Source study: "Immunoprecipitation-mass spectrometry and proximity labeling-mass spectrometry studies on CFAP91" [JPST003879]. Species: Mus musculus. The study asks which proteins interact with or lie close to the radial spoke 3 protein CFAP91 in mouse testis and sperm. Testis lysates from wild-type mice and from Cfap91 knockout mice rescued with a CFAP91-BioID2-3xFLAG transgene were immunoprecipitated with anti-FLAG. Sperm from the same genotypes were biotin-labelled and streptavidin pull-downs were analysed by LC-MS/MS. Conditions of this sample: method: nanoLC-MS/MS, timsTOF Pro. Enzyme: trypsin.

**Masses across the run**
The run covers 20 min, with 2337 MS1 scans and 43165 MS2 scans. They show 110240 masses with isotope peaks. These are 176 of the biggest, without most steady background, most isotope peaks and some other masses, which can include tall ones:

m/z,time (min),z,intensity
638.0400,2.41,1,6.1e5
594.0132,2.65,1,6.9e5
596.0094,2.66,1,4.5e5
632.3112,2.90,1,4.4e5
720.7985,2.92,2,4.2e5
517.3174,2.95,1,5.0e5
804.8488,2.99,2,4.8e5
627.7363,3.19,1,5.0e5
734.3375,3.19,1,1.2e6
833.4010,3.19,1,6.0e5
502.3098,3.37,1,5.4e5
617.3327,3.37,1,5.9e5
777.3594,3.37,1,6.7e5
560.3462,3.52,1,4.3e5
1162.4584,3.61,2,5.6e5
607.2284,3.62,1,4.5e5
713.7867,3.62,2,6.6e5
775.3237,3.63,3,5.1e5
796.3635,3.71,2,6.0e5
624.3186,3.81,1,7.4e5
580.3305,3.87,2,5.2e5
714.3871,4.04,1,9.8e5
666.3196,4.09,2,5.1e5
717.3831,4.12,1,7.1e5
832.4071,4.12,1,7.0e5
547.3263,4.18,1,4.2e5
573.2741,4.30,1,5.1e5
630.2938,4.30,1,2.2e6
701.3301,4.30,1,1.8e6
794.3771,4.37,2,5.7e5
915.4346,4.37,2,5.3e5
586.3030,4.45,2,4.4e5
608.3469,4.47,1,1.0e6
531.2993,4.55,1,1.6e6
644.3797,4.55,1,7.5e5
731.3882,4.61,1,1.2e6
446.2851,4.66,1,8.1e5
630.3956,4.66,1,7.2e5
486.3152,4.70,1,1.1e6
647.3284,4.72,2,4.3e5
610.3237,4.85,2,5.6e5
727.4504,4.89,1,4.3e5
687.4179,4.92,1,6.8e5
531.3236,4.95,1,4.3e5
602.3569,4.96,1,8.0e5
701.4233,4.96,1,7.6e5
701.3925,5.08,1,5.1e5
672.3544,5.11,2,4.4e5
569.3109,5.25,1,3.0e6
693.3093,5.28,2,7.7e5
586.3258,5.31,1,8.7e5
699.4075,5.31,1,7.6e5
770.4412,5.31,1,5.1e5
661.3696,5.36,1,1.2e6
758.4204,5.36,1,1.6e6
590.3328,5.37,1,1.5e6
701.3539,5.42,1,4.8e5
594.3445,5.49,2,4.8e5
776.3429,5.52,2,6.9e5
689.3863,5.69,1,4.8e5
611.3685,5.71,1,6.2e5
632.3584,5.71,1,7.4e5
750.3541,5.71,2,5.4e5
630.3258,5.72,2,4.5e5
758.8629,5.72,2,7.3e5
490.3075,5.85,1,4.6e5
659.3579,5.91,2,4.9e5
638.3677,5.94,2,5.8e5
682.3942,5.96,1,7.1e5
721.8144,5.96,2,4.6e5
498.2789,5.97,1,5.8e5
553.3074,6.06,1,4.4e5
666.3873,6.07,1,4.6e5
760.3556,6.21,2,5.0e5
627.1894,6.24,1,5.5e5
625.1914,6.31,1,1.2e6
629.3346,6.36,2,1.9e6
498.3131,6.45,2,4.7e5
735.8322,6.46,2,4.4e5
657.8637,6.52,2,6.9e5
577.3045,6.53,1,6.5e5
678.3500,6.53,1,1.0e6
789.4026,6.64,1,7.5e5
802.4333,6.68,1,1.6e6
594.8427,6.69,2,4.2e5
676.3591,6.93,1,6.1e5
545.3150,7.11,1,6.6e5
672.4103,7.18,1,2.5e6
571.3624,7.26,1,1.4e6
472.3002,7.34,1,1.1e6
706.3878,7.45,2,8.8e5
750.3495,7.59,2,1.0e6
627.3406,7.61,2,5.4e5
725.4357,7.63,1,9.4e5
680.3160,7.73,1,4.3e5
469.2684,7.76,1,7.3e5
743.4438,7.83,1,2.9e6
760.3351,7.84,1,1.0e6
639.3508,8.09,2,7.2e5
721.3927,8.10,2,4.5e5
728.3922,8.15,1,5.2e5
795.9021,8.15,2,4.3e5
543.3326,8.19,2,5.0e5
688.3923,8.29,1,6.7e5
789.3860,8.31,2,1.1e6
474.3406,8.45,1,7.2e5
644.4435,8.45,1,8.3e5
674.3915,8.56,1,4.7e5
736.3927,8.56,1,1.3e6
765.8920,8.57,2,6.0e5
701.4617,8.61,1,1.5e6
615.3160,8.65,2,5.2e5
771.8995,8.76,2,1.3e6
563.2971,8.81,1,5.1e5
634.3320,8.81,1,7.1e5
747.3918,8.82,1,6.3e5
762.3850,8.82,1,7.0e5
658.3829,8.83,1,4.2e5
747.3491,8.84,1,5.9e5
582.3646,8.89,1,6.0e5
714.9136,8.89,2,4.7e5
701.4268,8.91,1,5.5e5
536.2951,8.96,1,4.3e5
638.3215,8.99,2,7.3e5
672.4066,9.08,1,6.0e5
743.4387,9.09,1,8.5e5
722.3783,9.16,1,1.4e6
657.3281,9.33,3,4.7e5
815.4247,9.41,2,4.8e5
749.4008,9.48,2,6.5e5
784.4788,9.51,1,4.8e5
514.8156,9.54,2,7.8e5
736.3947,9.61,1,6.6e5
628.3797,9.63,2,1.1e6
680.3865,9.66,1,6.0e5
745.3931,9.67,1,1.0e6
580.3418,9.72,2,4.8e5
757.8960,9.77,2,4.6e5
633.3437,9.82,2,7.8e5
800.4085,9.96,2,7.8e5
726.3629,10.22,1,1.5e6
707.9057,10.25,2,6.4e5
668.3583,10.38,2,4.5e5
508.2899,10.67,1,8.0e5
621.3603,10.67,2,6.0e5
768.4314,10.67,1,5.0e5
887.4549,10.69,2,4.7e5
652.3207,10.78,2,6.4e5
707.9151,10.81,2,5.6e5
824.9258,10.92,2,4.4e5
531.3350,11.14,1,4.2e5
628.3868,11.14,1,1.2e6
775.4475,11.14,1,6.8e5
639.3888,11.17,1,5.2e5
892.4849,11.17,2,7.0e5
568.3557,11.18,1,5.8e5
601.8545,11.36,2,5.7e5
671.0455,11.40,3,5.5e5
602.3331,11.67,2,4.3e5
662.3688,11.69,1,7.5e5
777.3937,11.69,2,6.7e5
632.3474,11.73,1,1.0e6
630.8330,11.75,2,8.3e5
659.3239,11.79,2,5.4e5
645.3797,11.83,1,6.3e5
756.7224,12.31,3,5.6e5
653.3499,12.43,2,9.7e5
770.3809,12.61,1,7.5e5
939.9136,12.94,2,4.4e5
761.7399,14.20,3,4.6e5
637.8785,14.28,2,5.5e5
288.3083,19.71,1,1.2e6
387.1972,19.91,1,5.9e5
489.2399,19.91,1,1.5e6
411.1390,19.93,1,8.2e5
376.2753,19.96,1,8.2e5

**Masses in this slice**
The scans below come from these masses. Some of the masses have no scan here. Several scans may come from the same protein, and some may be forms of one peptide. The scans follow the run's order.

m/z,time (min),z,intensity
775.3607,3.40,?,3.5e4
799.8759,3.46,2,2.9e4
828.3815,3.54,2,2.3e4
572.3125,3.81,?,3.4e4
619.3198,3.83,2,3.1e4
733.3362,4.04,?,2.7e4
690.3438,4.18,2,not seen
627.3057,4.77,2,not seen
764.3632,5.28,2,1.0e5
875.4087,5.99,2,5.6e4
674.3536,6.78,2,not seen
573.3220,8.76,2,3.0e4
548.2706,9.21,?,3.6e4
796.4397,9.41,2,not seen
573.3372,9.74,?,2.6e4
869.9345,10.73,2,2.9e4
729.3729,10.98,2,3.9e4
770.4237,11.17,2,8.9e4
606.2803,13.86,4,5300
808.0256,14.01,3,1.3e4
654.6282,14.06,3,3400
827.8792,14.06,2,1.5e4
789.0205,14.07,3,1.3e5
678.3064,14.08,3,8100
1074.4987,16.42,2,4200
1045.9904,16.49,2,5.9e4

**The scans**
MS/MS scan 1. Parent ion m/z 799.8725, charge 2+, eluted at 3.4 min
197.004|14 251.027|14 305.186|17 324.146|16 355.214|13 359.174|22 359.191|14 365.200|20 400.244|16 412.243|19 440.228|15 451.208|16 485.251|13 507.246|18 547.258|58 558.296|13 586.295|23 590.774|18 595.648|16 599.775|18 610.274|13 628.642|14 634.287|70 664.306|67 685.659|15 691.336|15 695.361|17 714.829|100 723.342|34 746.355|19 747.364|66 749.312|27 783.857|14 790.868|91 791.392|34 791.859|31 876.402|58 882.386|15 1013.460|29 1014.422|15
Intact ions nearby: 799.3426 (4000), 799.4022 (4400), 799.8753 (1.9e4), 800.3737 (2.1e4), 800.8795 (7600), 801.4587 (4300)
Putative peptide: AVTEQGHELSNEER
Confidence: 0.99
Source protein: 14-3-3 protein beta/alpha (Ywhab, Q9CQV8)
Marked peaks: 507.246 y8²⁺ | 590.774 y10-H2O²⁺ | 599.775 y10²⁺ | 634.287 y5 | 664.306 y11²⁺ | 714.829 y12²⁺ | 723.342 b7 | 747.364 y6 | 790.868 p-H2O²⁺ | 876.402 y7 | 1013.460 y8

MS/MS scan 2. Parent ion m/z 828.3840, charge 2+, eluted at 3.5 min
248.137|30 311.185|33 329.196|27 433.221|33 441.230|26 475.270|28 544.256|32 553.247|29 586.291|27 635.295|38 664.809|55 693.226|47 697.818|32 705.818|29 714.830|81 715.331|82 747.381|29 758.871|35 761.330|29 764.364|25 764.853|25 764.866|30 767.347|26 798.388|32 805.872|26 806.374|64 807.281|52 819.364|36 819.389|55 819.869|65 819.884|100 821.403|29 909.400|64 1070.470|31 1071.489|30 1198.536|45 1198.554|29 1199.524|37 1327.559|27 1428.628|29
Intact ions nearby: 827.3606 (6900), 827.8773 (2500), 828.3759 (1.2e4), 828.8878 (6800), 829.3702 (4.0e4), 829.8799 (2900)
Putative peptide: [Carbamidomethyl]-AVTEQGHELSNEER
Confidence: 0.30
Source protein: 14-3-3 protein beta/alpha (Ywhab, Q9CQV8), if the peptide is right
Marked peaks: 586.291 b5 | 705.818 y12-H2O²⁺ | 714.830 y12²⁺ | 715.331 y12²⁺ 13C | 764.364 y13²⁺ | 764.866 y13²⁺ 13C | 819.389 p-H2O²⁺ | 819.869 p-NH3²⁺ | 819.884 p-H2O²⁺ 13C | 909.400 b8 | 1070.470 y9 | 1198.536 y10 | 1327.559 y11 | 1428.628 y12

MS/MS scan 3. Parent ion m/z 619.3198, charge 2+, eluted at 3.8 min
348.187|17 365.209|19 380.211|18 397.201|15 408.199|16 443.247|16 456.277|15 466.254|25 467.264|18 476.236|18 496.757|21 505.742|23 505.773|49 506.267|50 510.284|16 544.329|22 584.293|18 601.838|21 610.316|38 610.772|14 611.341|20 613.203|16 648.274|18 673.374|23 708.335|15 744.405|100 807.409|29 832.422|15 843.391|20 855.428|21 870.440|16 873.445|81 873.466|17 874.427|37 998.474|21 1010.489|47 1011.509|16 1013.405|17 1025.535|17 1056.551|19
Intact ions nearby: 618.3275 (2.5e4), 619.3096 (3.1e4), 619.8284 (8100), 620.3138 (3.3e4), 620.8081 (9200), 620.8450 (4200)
Putative peptide: GLH[Carbamidomethyl]EAELQQR
Confidence: 0.45
Other contenders: [Carbamidomethyl]-GLHEAELQQR, 0.20
Source protein: Centrosomal protein of 131 kDa (Cep131, Q62036), if the peptide is right
Marked peaks for the leading candidate: 476.236 b4-H2O | 544.329 y4 | 610.316 p-H2O²⁺ | 673.374 y5 | 744.405 y6 | 807.409 b7 | 855.428 y7-H2O | 873.445 y7

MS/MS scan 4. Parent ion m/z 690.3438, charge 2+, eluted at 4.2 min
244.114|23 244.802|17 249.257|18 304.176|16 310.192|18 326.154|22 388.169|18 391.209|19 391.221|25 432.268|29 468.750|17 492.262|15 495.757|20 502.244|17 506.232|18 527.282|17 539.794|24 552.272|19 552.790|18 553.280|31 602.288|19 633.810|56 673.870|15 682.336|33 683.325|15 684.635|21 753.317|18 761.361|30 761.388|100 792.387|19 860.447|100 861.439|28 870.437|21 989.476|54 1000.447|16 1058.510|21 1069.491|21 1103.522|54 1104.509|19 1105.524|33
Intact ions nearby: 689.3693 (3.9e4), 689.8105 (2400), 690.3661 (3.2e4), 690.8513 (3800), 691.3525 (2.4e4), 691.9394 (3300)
Putative peptide: LYNEVAEEKER
Confidence: 0.99
Source protein: Centrosomal protein of 131 kDa (Cep131, Q62036)
Marked peaks: 552.272 y9²⁺ | 602.288 b5-NH3 | 633.810 y10²⁺ | 761.388 y6 | 860.447 y7 | 989.476 y8 | 1058.510 b9-H2O | 1103.522 y9

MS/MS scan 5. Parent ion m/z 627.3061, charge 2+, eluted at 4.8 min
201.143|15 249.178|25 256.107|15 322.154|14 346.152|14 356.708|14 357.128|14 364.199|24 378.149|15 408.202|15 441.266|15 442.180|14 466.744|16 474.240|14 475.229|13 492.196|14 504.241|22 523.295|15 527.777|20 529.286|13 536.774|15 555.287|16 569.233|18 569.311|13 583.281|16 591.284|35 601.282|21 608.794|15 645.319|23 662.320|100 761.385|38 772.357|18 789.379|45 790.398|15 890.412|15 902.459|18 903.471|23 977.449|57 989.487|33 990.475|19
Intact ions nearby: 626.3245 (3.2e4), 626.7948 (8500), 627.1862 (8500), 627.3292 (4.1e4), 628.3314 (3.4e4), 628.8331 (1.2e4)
Putative peptide: YLSEVASGE[Carbamidomethyl]NK
Confidence: 0.70
Source protein: 14-3-3 protein beta/alpha (Ywhab, Q9CQV8), if the peptide is right
Marked peaks: 504.241 y4 | 536.774 y10-H2O²⁺ | 591.284 y5 | 645.319 b6-H2O | 662.320 y6 | 761.385 y7 | 789.379 b8-H2O | 890.412 y8 | 977.449 y9

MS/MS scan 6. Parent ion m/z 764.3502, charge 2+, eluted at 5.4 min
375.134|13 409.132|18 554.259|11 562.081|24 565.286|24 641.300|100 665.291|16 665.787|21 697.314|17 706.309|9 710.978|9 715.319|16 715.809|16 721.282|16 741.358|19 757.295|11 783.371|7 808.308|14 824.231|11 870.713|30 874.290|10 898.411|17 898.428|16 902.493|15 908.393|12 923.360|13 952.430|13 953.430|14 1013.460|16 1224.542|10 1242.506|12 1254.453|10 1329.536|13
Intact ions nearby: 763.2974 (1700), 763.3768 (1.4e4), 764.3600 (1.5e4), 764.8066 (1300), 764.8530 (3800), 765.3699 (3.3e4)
Putative peptide: VVSNDDGSISYESR
Confidence: 0.90
Source protein: Protein strawberry notch homolog 1 (Sbno1, Q689Z5)
Marked peaks: 554.259 y4 | 641.300 y5 | 665.291 y12²⁺ | 665.787 y12²⁺ 13C | 706.309 y13-NH3²⁺ | 757.295 b8-NH3 | 898.428 y8 | 1013.460 y9 | 1242.506 y11 | 1329.536 y12

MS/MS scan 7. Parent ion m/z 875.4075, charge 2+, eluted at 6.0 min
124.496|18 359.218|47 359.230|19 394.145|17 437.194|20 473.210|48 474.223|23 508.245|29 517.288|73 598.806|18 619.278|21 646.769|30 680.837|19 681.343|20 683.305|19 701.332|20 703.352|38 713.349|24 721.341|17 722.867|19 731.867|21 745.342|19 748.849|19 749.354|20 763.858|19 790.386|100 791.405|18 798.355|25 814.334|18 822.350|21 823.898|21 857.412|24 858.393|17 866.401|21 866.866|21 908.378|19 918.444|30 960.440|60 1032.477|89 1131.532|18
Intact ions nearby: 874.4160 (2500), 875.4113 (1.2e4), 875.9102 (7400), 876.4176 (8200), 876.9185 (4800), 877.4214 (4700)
Putative peptide: SNSTTQVNQSWTGSPR
Confidence: 0.60
Source protein: Centrosomal protein of 131 kDa (Cep131, Q62036), if the peptide is right
Marked peaks: 619.278 b6 | 680.837 y12²⁺ | 681.343 y12²⁺ 13C | 703.352 y6 | 790.386 y7 | 866.401 p-H2O²⁺ | 918.444 y8 | 960.440 b9 | 1032.477 y9

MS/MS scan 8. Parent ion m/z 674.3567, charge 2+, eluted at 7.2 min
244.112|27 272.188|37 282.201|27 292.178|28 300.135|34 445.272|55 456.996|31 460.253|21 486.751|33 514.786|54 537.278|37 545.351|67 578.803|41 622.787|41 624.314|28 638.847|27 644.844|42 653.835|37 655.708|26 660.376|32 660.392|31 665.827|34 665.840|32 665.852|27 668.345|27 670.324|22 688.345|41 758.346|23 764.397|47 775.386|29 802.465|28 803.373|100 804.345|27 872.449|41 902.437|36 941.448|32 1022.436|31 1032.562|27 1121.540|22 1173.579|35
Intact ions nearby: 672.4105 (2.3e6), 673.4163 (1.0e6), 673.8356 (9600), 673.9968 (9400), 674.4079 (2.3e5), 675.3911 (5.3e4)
Putative peptide: [Carbamidomethyl]-YVRPDDVSLAR
Confidence: 0.60
Source protein: Importin-4 (Ipo4, Q8VI75), if the peptide is right
Marked peaks: 514.786 y9²⁺ | 545.351 y5 | 660.376 y6 | 665.840 p-NH3²⁺ | 670.324 b5-H2O | 688.345 b5 | 775.386 y7 | 803.373 b6 | 872.449 y8 | 902.437 b7 | 1173.579 b10

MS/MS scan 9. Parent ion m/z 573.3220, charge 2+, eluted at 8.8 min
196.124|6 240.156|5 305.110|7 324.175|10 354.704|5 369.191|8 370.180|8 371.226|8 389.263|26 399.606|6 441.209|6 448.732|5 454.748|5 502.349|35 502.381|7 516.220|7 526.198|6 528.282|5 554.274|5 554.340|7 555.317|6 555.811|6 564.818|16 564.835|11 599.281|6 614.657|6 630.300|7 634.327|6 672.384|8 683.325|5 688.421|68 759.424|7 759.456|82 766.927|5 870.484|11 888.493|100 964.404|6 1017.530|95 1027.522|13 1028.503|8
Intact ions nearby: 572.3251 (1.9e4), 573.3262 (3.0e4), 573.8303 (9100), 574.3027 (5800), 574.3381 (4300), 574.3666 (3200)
Putative peptide: KEEAWLLTR
Confidence: 0.99
Source protein: Centrosomal protein of 131 kDa (Cep131, Q62036)
Marked peaks: 371.226 y6-H2O²⁺ | 441.209 b4-NH3 | 564.818 p-NH3²⁺ | 688.421 y5 | 759.456 y6 | 870.484 b7 | 888.493 y7 | 1017.530 y8

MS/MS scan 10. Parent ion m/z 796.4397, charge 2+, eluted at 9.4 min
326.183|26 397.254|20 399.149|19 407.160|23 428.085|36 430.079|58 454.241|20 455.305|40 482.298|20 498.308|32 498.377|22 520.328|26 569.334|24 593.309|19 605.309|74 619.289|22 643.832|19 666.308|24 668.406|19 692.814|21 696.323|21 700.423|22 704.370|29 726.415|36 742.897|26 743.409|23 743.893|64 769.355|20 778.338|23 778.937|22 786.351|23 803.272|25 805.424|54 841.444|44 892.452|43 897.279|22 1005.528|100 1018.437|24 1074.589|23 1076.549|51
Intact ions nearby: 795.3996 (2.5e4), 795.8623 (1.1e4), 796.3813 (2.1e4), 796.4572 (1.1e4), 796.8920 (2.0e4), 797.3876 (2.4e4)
Putative peptide: VLTTTALSTVSSGAQR
Confidence: 0.90
Source protein: CLIP-associating protein 2 (Clasp2, Q8BRT1)
Marked peaks: 569.334 b6-H2O | 605.309 y6 | 700.423 b7 | 704.370 y7 | 805.424 y8 | 892.452 y9 | 1005.528 y10 | 1074.589 b11 | 1076.549 y11

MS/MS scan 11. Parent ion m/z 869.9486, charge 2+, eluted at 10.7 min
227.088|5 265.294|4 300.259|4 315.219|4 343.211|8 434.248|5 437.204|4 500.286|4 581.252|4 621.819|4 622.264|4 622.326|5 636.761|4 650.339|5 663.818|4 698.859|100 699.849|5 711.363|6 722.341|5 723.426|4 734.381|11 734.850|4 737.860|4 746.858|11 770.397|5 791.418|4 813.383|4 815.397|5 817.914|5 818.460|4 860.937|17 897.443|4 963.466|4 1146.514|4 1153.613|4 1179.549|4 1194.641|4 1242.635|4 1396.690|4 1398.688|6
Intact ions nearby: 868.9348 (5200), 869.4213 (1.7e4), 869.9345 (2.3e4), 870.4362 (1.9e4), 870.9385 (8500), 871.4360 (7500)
Putative peptide: LSAAPGPPDDGTLLSEAK
Confidence: 0.30
Source protein: Centrosomal protein of 131 kDa (Cep131, Q62036), if the peptide is right
Marked peaks: 621.819 y12²⁺ | 622.326 y12²⁺ 13C | 650.339 y13²⁺ | 698.859 y14²⁺ | 734.381 y15²⁺ | 818.460 y8 | 860.937 p-H2O²⁺ | 1242.635 y12 | 1396.690 y14

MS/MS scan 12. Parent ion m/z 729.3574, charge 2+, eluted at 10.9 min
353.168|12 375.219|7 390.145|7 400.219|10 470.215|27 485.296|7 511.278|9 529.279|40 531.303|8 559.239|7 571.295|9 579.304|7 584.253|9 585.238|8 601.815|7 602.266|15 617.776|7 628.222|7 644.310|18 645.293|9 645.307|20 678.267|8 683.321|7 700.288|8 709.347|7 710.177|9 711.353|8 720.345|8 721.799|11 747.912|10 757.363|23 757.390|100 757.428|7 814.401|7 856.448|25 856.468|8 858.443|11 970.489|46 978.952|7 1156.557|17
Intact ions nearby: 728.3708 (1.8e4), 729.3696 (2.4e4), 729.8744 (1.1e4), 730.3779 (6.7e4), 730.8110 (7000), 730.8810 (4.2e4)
Putative peptide: EATWNVLDEQPR
Confidence: 0.99
Source protein: Centrosomal protein of 131 kDa (Cep131, Q62036)
Marked peaks: 529.279 y4 | 584.253 b5-H2O | 585.238 b5-NH3 | 602.266 b5 | 644.310 y5 | 683.321 b6-H2O | 720.345 p-H2O²⁺ | 757.390 y6 | 814.401 b7 | 856.448 y7 | 970.489 y8 | 1156.557 y9

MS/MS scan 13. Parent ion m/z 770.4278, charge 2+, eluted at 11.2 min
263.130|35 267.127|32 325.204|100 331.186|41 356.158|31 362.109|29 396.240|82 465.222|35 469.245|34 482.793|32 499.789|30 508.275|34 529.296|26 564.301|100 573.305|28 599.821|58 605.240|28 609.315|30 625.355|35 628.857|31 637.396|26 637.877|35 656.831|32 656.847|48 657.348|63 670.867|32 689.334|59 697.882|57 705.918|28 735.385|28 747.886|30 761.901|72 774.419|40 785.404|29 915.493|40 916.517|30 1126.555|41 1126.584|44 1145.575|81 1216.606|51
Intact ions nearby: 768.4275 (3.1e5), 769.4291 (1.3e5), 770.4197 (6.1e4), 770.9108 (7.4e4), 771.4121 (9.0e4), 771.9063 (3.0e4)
Putative peptide: no confident match

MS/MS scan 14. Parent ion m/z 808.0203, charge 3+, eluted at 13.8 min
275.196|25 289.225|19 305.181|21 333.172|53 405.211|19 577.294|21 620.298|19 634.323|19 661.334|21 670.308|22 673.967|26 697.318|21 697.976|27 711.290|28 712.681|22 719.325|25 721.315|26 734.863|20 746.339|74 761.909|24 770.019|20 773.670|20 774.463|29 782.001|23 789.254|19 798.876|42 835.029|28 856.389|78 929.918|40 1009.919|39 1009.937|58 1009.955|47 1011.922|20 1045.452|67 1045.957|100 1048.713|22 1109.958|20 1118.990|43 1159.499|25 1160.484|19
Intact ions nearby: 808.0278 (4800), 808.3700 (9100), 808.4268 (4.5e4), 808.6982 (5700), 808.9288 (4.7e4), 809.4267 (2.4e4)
Putative peptide: NAFAC[Carbamidomethyl]FDEEASGFIH[Carbamidomethyl]EDHLR
Confidence: 0.10
Other contenders: NAFAC[Carbamidomethyl]FDEEASGFIHEDH[Carbamidomethyl]LR, 0.10; NAFAC[Carbamidomethyl]FDEEASGFIHED[Carbamidomethyl]HLR, 0.05; NAFAC[Carbamidomethyl]FDEEASGFIHE[Carbamidomethyl]DHLR, 0.05
Source protein: Myosin regulatory light polypeptide 9 (Myl9, Q9CQ19), if the peptide is right
Marked peaks for the leading candidate: 405.211 int SGFI | 634.323 y10²⁺ | 711.290 b6 | 798.876 y13²⁺ | 856.389 y14²⁺ | 929.918 y15²⁺ | 1009.937 y16²⁺ | 1045.452 y17²⁺ | 1045.957 y17²⁺ 13C | 1118.990 y18²⁺

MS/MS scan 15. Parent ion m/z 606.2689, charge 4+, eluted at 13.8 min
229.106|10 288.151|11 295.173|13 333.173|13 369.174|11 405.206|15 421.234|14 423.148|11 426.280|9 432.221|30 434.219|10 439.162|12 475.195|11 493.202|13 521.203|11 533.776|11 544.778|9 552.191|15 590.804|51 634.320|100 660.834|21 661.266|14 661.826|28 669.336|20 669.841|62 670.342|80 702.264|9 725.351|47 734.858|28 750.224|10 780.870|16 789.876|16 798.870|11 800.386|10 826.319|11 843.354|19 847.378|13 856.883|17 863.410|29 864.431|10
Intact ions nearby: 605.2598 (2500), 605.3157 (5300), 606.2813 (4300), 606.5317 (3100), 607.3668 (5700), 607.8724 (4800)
Putative peptide: NAFAC[Carbamidomethyl]FDEEASGFIH[Carbamidomethyl]EDHLR
Confidence: 0.35
Source protein: Myosin regulatory light polypeptide 9 (Myl9, Q9CQ19), if the peptide is right
Marked peaks: 439.162 int H[Carbamidomethyl]ED | 590.804 y9²⁺ | 634.320 y10²⁺ | 660.834 y11-H2O²⁺ | 669.336 y5 | 669.841 y11²⁺ | 670.342 y11²⁺ 13C | 725.351 y12-H2O²⁺ | 789.876 y13-H2O²⁺ | 798.870 y13²⁺ | 826.319 b7 | 847.378 y14-H2O²⁺ | 863.410 y6

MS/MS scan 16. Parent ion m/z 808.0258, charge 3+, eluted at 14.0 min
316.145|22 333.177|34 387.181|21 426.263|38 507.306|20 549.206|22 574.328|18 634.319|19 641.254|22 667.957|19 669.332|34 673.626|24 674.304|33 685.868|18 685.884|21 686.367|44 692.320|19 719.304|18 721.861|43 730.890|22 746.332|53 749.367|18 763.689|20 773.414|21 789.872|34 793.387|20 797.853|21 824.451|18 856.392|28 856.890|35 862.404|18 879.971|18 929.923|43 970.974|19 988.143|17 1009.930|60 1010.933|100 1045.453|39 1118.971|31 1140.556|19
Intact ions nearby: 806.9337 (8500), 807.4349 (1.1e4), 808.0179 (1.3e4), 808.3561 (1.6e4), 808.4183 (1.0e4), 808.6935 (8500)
Putative peptide: NAFAC[Carbamidomethyl]FDEEASGFIH[Carbamidomethyl]EDHLR
Confidence: 0.25
Source protein: Myosin regulatory light polypeptide 9 (Myl9, Q9CQ19), if the peptide is right
Marked peaks: 634.319 y10²⁺ | 669.332 y5 | 746.332 y18³⁺ | 789.872 y13-H2O²⁺ | 856.392 y14²⁺ | 856.890 y14²⁺ 13C | 929.923 y15²⁺ | 1009.930 y16²⁺ | 1045.453 y17²⁺ | 1118.971 y18²⁺

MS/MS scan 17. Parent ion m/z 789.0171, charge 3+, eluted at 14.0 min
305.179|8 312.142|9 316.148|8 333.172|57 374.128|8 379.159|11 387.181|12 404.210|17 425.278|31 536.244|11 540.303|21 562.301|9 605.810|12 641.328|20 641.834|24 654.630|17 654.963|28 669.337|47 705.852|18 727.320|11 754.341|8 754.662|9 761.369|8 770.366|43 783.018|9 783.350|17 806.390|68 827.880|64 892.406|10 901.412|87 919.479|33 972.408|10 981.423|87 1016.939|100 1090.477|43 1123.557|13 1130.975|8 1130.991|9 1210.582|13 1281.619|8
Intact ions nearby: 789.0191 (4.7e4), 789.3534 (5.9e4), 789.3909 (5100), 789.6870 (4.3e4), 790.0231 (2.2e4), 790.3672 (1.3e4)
Putative peptide: NAFAC[Carbamidomethyl]FDEEASGFIHEDHLR
Confidence: 0.99
Source protein: Myosin regulatory light polypeptide 9 (Myl9, Q9CQ19)
Marked peaks: 605.810 y10²⁺ | 641.328 y11²⁺ | 641.834 y11²⁺ 13C | 669.337 y5 | 705.852 y12²⁺ | 727.320 y18³⁺ | 761.369 y13-H2O²⁺ | 770.366 y13²⁺ | 783.018 p-H2O³⁺ | 783.350 p-NH3³⁺ | 806.390 y6 | 827.880 y14²⁺ | 892.406 y15-H2O²⁺ | 901.412 y15²⁺ | 919.479 y7 | 972.408 y16-H2O²⁺ | 981.423 y16²⁺ | 1016.939 y17²⁺ | 1090.477 y18²⁺ | 1123.557 y9 | 1210.582 y10 | 1281.619 y11

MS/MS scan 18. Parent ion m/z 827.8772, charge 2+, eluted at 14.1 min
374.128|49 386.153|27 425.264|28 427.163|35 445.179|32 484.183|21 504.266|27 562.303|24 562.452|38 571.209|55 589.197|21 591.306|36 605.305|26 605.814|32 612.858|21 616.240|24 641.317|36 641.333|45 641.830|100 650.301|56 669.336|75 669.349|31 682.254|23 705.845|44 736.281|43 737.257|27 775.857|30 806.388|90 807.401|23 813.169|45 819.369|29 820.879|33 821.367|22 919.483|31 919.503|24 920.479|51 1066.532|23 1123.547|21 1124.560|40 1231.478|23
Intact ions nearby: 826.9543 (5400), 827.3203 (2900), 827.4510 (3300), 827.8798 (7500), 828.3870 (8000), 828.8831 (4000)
Compared with scan 17, this peptide measures about 710.29 Da lighter. The two peak together, so the shorter may have broken off the longer in the ion source. The peaks in common include scan 17's y5, y6, y7, y9, y10²⁺, y11²⁺ and y12²⁺.
Putative peptide: DEEASGFIHEDHLR
Confidence: 0.99
Source protein: Myosin regulatory light polypeptide 9 (Myl9, Q9CQ19)
Marked peaks: 425.264 y3 | 571.209 b6-H2O | 605.814 y10²⁺ | 641.317 y11²⁺ | 669.336 y5 | 705.845 y12²⁺ | 736.281 b7 | 806.388 y6 | 819.369 p-NH3²⁺ | 919.483 y7 | 1066.532 y8 | 1123.547 y9

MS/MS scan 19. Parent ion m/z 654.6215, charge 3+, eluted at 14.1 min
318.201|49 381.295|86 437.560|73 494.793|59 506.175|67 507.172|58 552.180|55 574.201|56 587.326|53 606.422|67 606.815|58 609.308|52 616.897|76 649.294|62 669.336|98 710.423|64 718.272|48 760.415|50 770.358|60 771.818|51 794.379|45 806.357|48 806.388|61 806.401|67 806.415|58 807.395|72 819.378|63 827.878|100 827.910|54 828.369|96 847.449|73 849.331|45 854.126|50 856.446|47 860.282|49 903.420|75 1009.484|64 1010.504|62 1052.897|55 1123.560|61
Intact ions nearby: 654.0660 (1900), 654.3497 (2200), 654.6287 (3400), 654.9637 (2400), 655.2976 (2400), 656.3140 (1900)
Relative to scan 18, the neutral mass is about 307.10 Da heavier. The two peak together, so the shorter may have broken off the longer in the ion source. Shared peaks include scan 18's y5, y6 and y9.
Putative peptide: C[Carbamidomethyl]FDEEASGFIHEDHLR
Confidence: 0.85
Source protein: Myosin regulatory light polypeptide 9 (Myl9, Q9CQ19)
Marked peaks: 552.180 b4 | 669.336 y5 | 770.358 y13²⁺ | 806.388 y6 | 819.378 y14-NH3²⁺ | 827.878 y14²⁺ | 1123.560 y9

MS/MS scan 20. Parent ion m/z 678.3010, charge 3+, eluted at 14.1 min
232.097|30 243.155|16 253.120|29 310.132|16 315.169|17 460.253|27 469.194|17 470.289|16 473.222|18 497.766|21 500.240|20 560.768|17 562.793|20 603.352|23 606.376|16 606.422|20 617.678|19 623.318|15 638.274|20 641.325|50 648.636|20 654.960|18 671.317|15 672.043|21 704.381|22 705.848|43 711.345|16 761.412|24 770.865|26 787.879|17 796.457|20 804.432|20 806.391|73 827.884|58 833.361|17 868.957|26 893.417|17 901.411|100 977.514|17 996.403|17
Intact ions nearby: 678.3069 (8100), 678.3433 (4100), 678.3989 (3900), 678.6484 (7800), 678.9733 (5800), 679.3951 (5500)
Relative to scan 17, the neutral mass is about 332.15 Da lighter. The two peak together, so the shorter may have broken off the longer in the ion source. Recurring here: that scan's y6, y11²⁺, y12²⁺, y14²⁺ and y15²⁺.
Putative peptide: AC[Carbamidomethyl]FDEEASGFIHEDHLR
Confidence: 0.90
Source protein: Myosin regulatory light polypeptide 9 (Myl9, Q9CQ19)
Marked peaks: 641.325 y11²⁺ | 705.848 y12²⁺ | 806.391 y6 | 827.884 y14²⁺ | 901.411 y15²⁺

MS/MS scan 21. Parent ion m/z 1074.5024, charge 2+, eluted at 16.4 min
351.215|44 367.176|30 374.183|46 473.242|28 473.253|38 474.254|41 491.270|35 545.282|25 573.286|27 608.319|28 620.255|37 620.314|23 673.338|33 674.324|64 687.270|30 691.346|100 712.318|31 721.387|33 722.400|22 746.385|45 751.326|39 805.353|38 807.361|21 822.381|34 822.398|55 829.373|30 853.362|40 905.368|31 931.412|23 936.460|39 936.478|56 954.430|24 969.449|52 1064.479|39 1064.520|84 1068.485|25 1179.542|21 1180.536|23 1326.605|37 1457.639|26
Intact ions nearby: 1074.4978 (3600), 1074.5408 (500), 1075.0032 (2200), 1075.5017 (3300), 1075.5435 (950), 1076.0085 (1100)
Putative peptide: ATSNVFAMFDQSQIQE[Carbamidomethyl]FK
Confidence: 0.35
Source protein: Myosin regulatory light polypeptide 9 (Myl9, Q9CQ19) (or a close relative), if the peptide is right
Marked peaks: 473.242 b5 | 620.314 b6 | 673.338 b7-H2O | 674.324 b7-NH3 | 691.346 b7 | 721.387 y5 | 805.353 b8-NH3 | 822.381 b8 | 829.373 y13-H2O²⁺ | 936.478 y7 | 969.449 b9 | 1064.520 y8 | 1179.542 y9 | 1180.536 y9 13C

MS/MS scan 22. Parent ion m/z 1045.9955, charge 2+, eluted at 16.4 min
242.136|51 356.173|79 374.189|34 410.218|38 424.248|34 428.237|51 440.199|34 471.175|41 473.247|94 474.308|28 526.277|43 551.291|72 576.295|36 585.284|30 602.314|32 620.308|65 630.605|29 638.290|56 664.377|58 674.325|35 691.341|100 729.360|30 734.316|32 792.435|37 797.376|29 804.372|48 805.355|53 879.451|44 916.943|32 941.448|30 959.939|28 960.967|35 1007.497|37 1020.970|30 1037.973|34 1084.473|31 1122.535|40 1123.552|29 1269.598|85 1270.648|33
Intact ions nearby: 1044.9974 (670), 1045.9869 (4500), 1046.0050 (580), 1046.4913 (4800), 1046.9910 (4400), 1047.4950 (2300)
Putative peptide: ATSNVFAMFDQSQIQEFK
Confidence: 0.99
Source protein: Myosin regulatory light polypeptide 9 (Myl9, Q9CQ19) (or a close relative)
Marked peaks: 551.291 y4 | 620.308 b6 | 664.377 y5 | 674.325 b7-NH3 | 691.341 b7 | 792.435 y6 | 804.372 b8-H2O | 805.355 b8-NH3 | 879.451 y7 | 959.939 y16²⁺ | 1007.497 y8 | 1084.473 b10 | 1122.535 y9 | 1269.598 y10

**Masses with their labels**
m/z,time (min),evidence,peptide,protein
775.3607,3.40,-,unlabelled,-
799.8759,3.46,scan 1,AVTEQGHELSNEER,Ywhab
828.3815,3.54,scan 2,[Carbamidomethyl]-AVTEQGHELSNEER (only a guess),"Ywhab, if the peptide is right"
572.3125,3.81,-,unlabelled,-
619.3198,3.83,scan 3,GLH[Carbamidomethyl]EAELQQR (only a guess),"Cep131, if the peptide is right"
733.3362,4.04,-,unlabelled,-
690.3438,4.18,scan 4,LYNEVAEEKER,Cep131
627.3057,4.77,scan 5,YLSEVASGE[Carbamidomethyl]NK (uncertain),"Ywhab, if the peptide is right"
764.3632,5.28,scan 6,VVSNDDGSISYESR,Sbno1
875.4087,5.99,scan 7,SNSTTQVNQSWTGSPR (uncertain),"Cep131, if the peptide is right"
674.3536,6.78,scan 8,[Carbamidomethyl]-YVRPDDVSLAR (uncertain),"Ipo4, if the peptide is right"
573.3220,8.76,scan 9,KEEAWLLTR,Cep131
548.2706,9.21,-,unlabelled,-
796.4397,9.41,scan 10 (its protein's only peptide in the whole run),VLTTTALSTVSSGAQR,Clasp2 (rests on one peptide)
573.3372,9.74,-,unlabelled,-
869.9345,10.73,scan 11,LSAAPGPPDDGTLLSEAK (only a guess),"Cep131, if the peptide is right"
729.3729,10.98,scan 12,EATWNVLDEQPR,Cep131
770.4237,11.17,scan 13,unlabelled,-
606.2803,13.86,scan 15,NAFAC[Carbamidomethyl]FDEEASGFIH[Carbamidomethyl]EDHLR (only a guess),"Myl9, if the peptide is right"
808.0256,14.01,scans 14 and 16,NAFAC[Carbamidomethyl]FDEEASGFIH[Carbamidomethyl]EDHLR (only a guess),"Myl9, if the peptide is right"
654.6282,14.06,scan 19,C[Carbamidomethyl]FDEEASGFIHEDHLR,Myl9
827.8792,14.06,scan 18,DEEASGFIHEDHLR,Myl9
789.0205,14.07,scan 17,NAFAC[Carbamidomethyl]FDEEASGFIHEDHLR,Myl9
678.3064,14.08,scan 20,AC[Carbamidomethyl]FDEEASGFIHEDHLR,Myl9
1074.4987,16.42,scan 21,ATSNVFAMFDQSQIQE[Carbamidomethyl]FK (only a guess),"Myl9 (or a close relative), if the peptide is right"
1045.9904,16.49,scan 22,ATSNVFAMFDQSQIQEFK,Myl9 (or a close relative)

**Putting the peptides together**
- Scans 4, 9 and 12: 3 peptides of Centrosomal protein of 131 kDa (Cep131, Q62036). These scans cover residues 123-134, 773-783 and 853-861 of its 1060 residues. Scans 3, 7 and 11 may belong here too.
- Scans 17, 18, 19, 20 and 22: 5 peptides of Myosin regulatory light polypeptide 9 (Myl9, Q9CQ19). These scans cover residues 18-35 and 105-124 of its 172 residues. 1 of the peptides could also come from a close relative. Scans 14, 15, 16 and 21 may belong here too.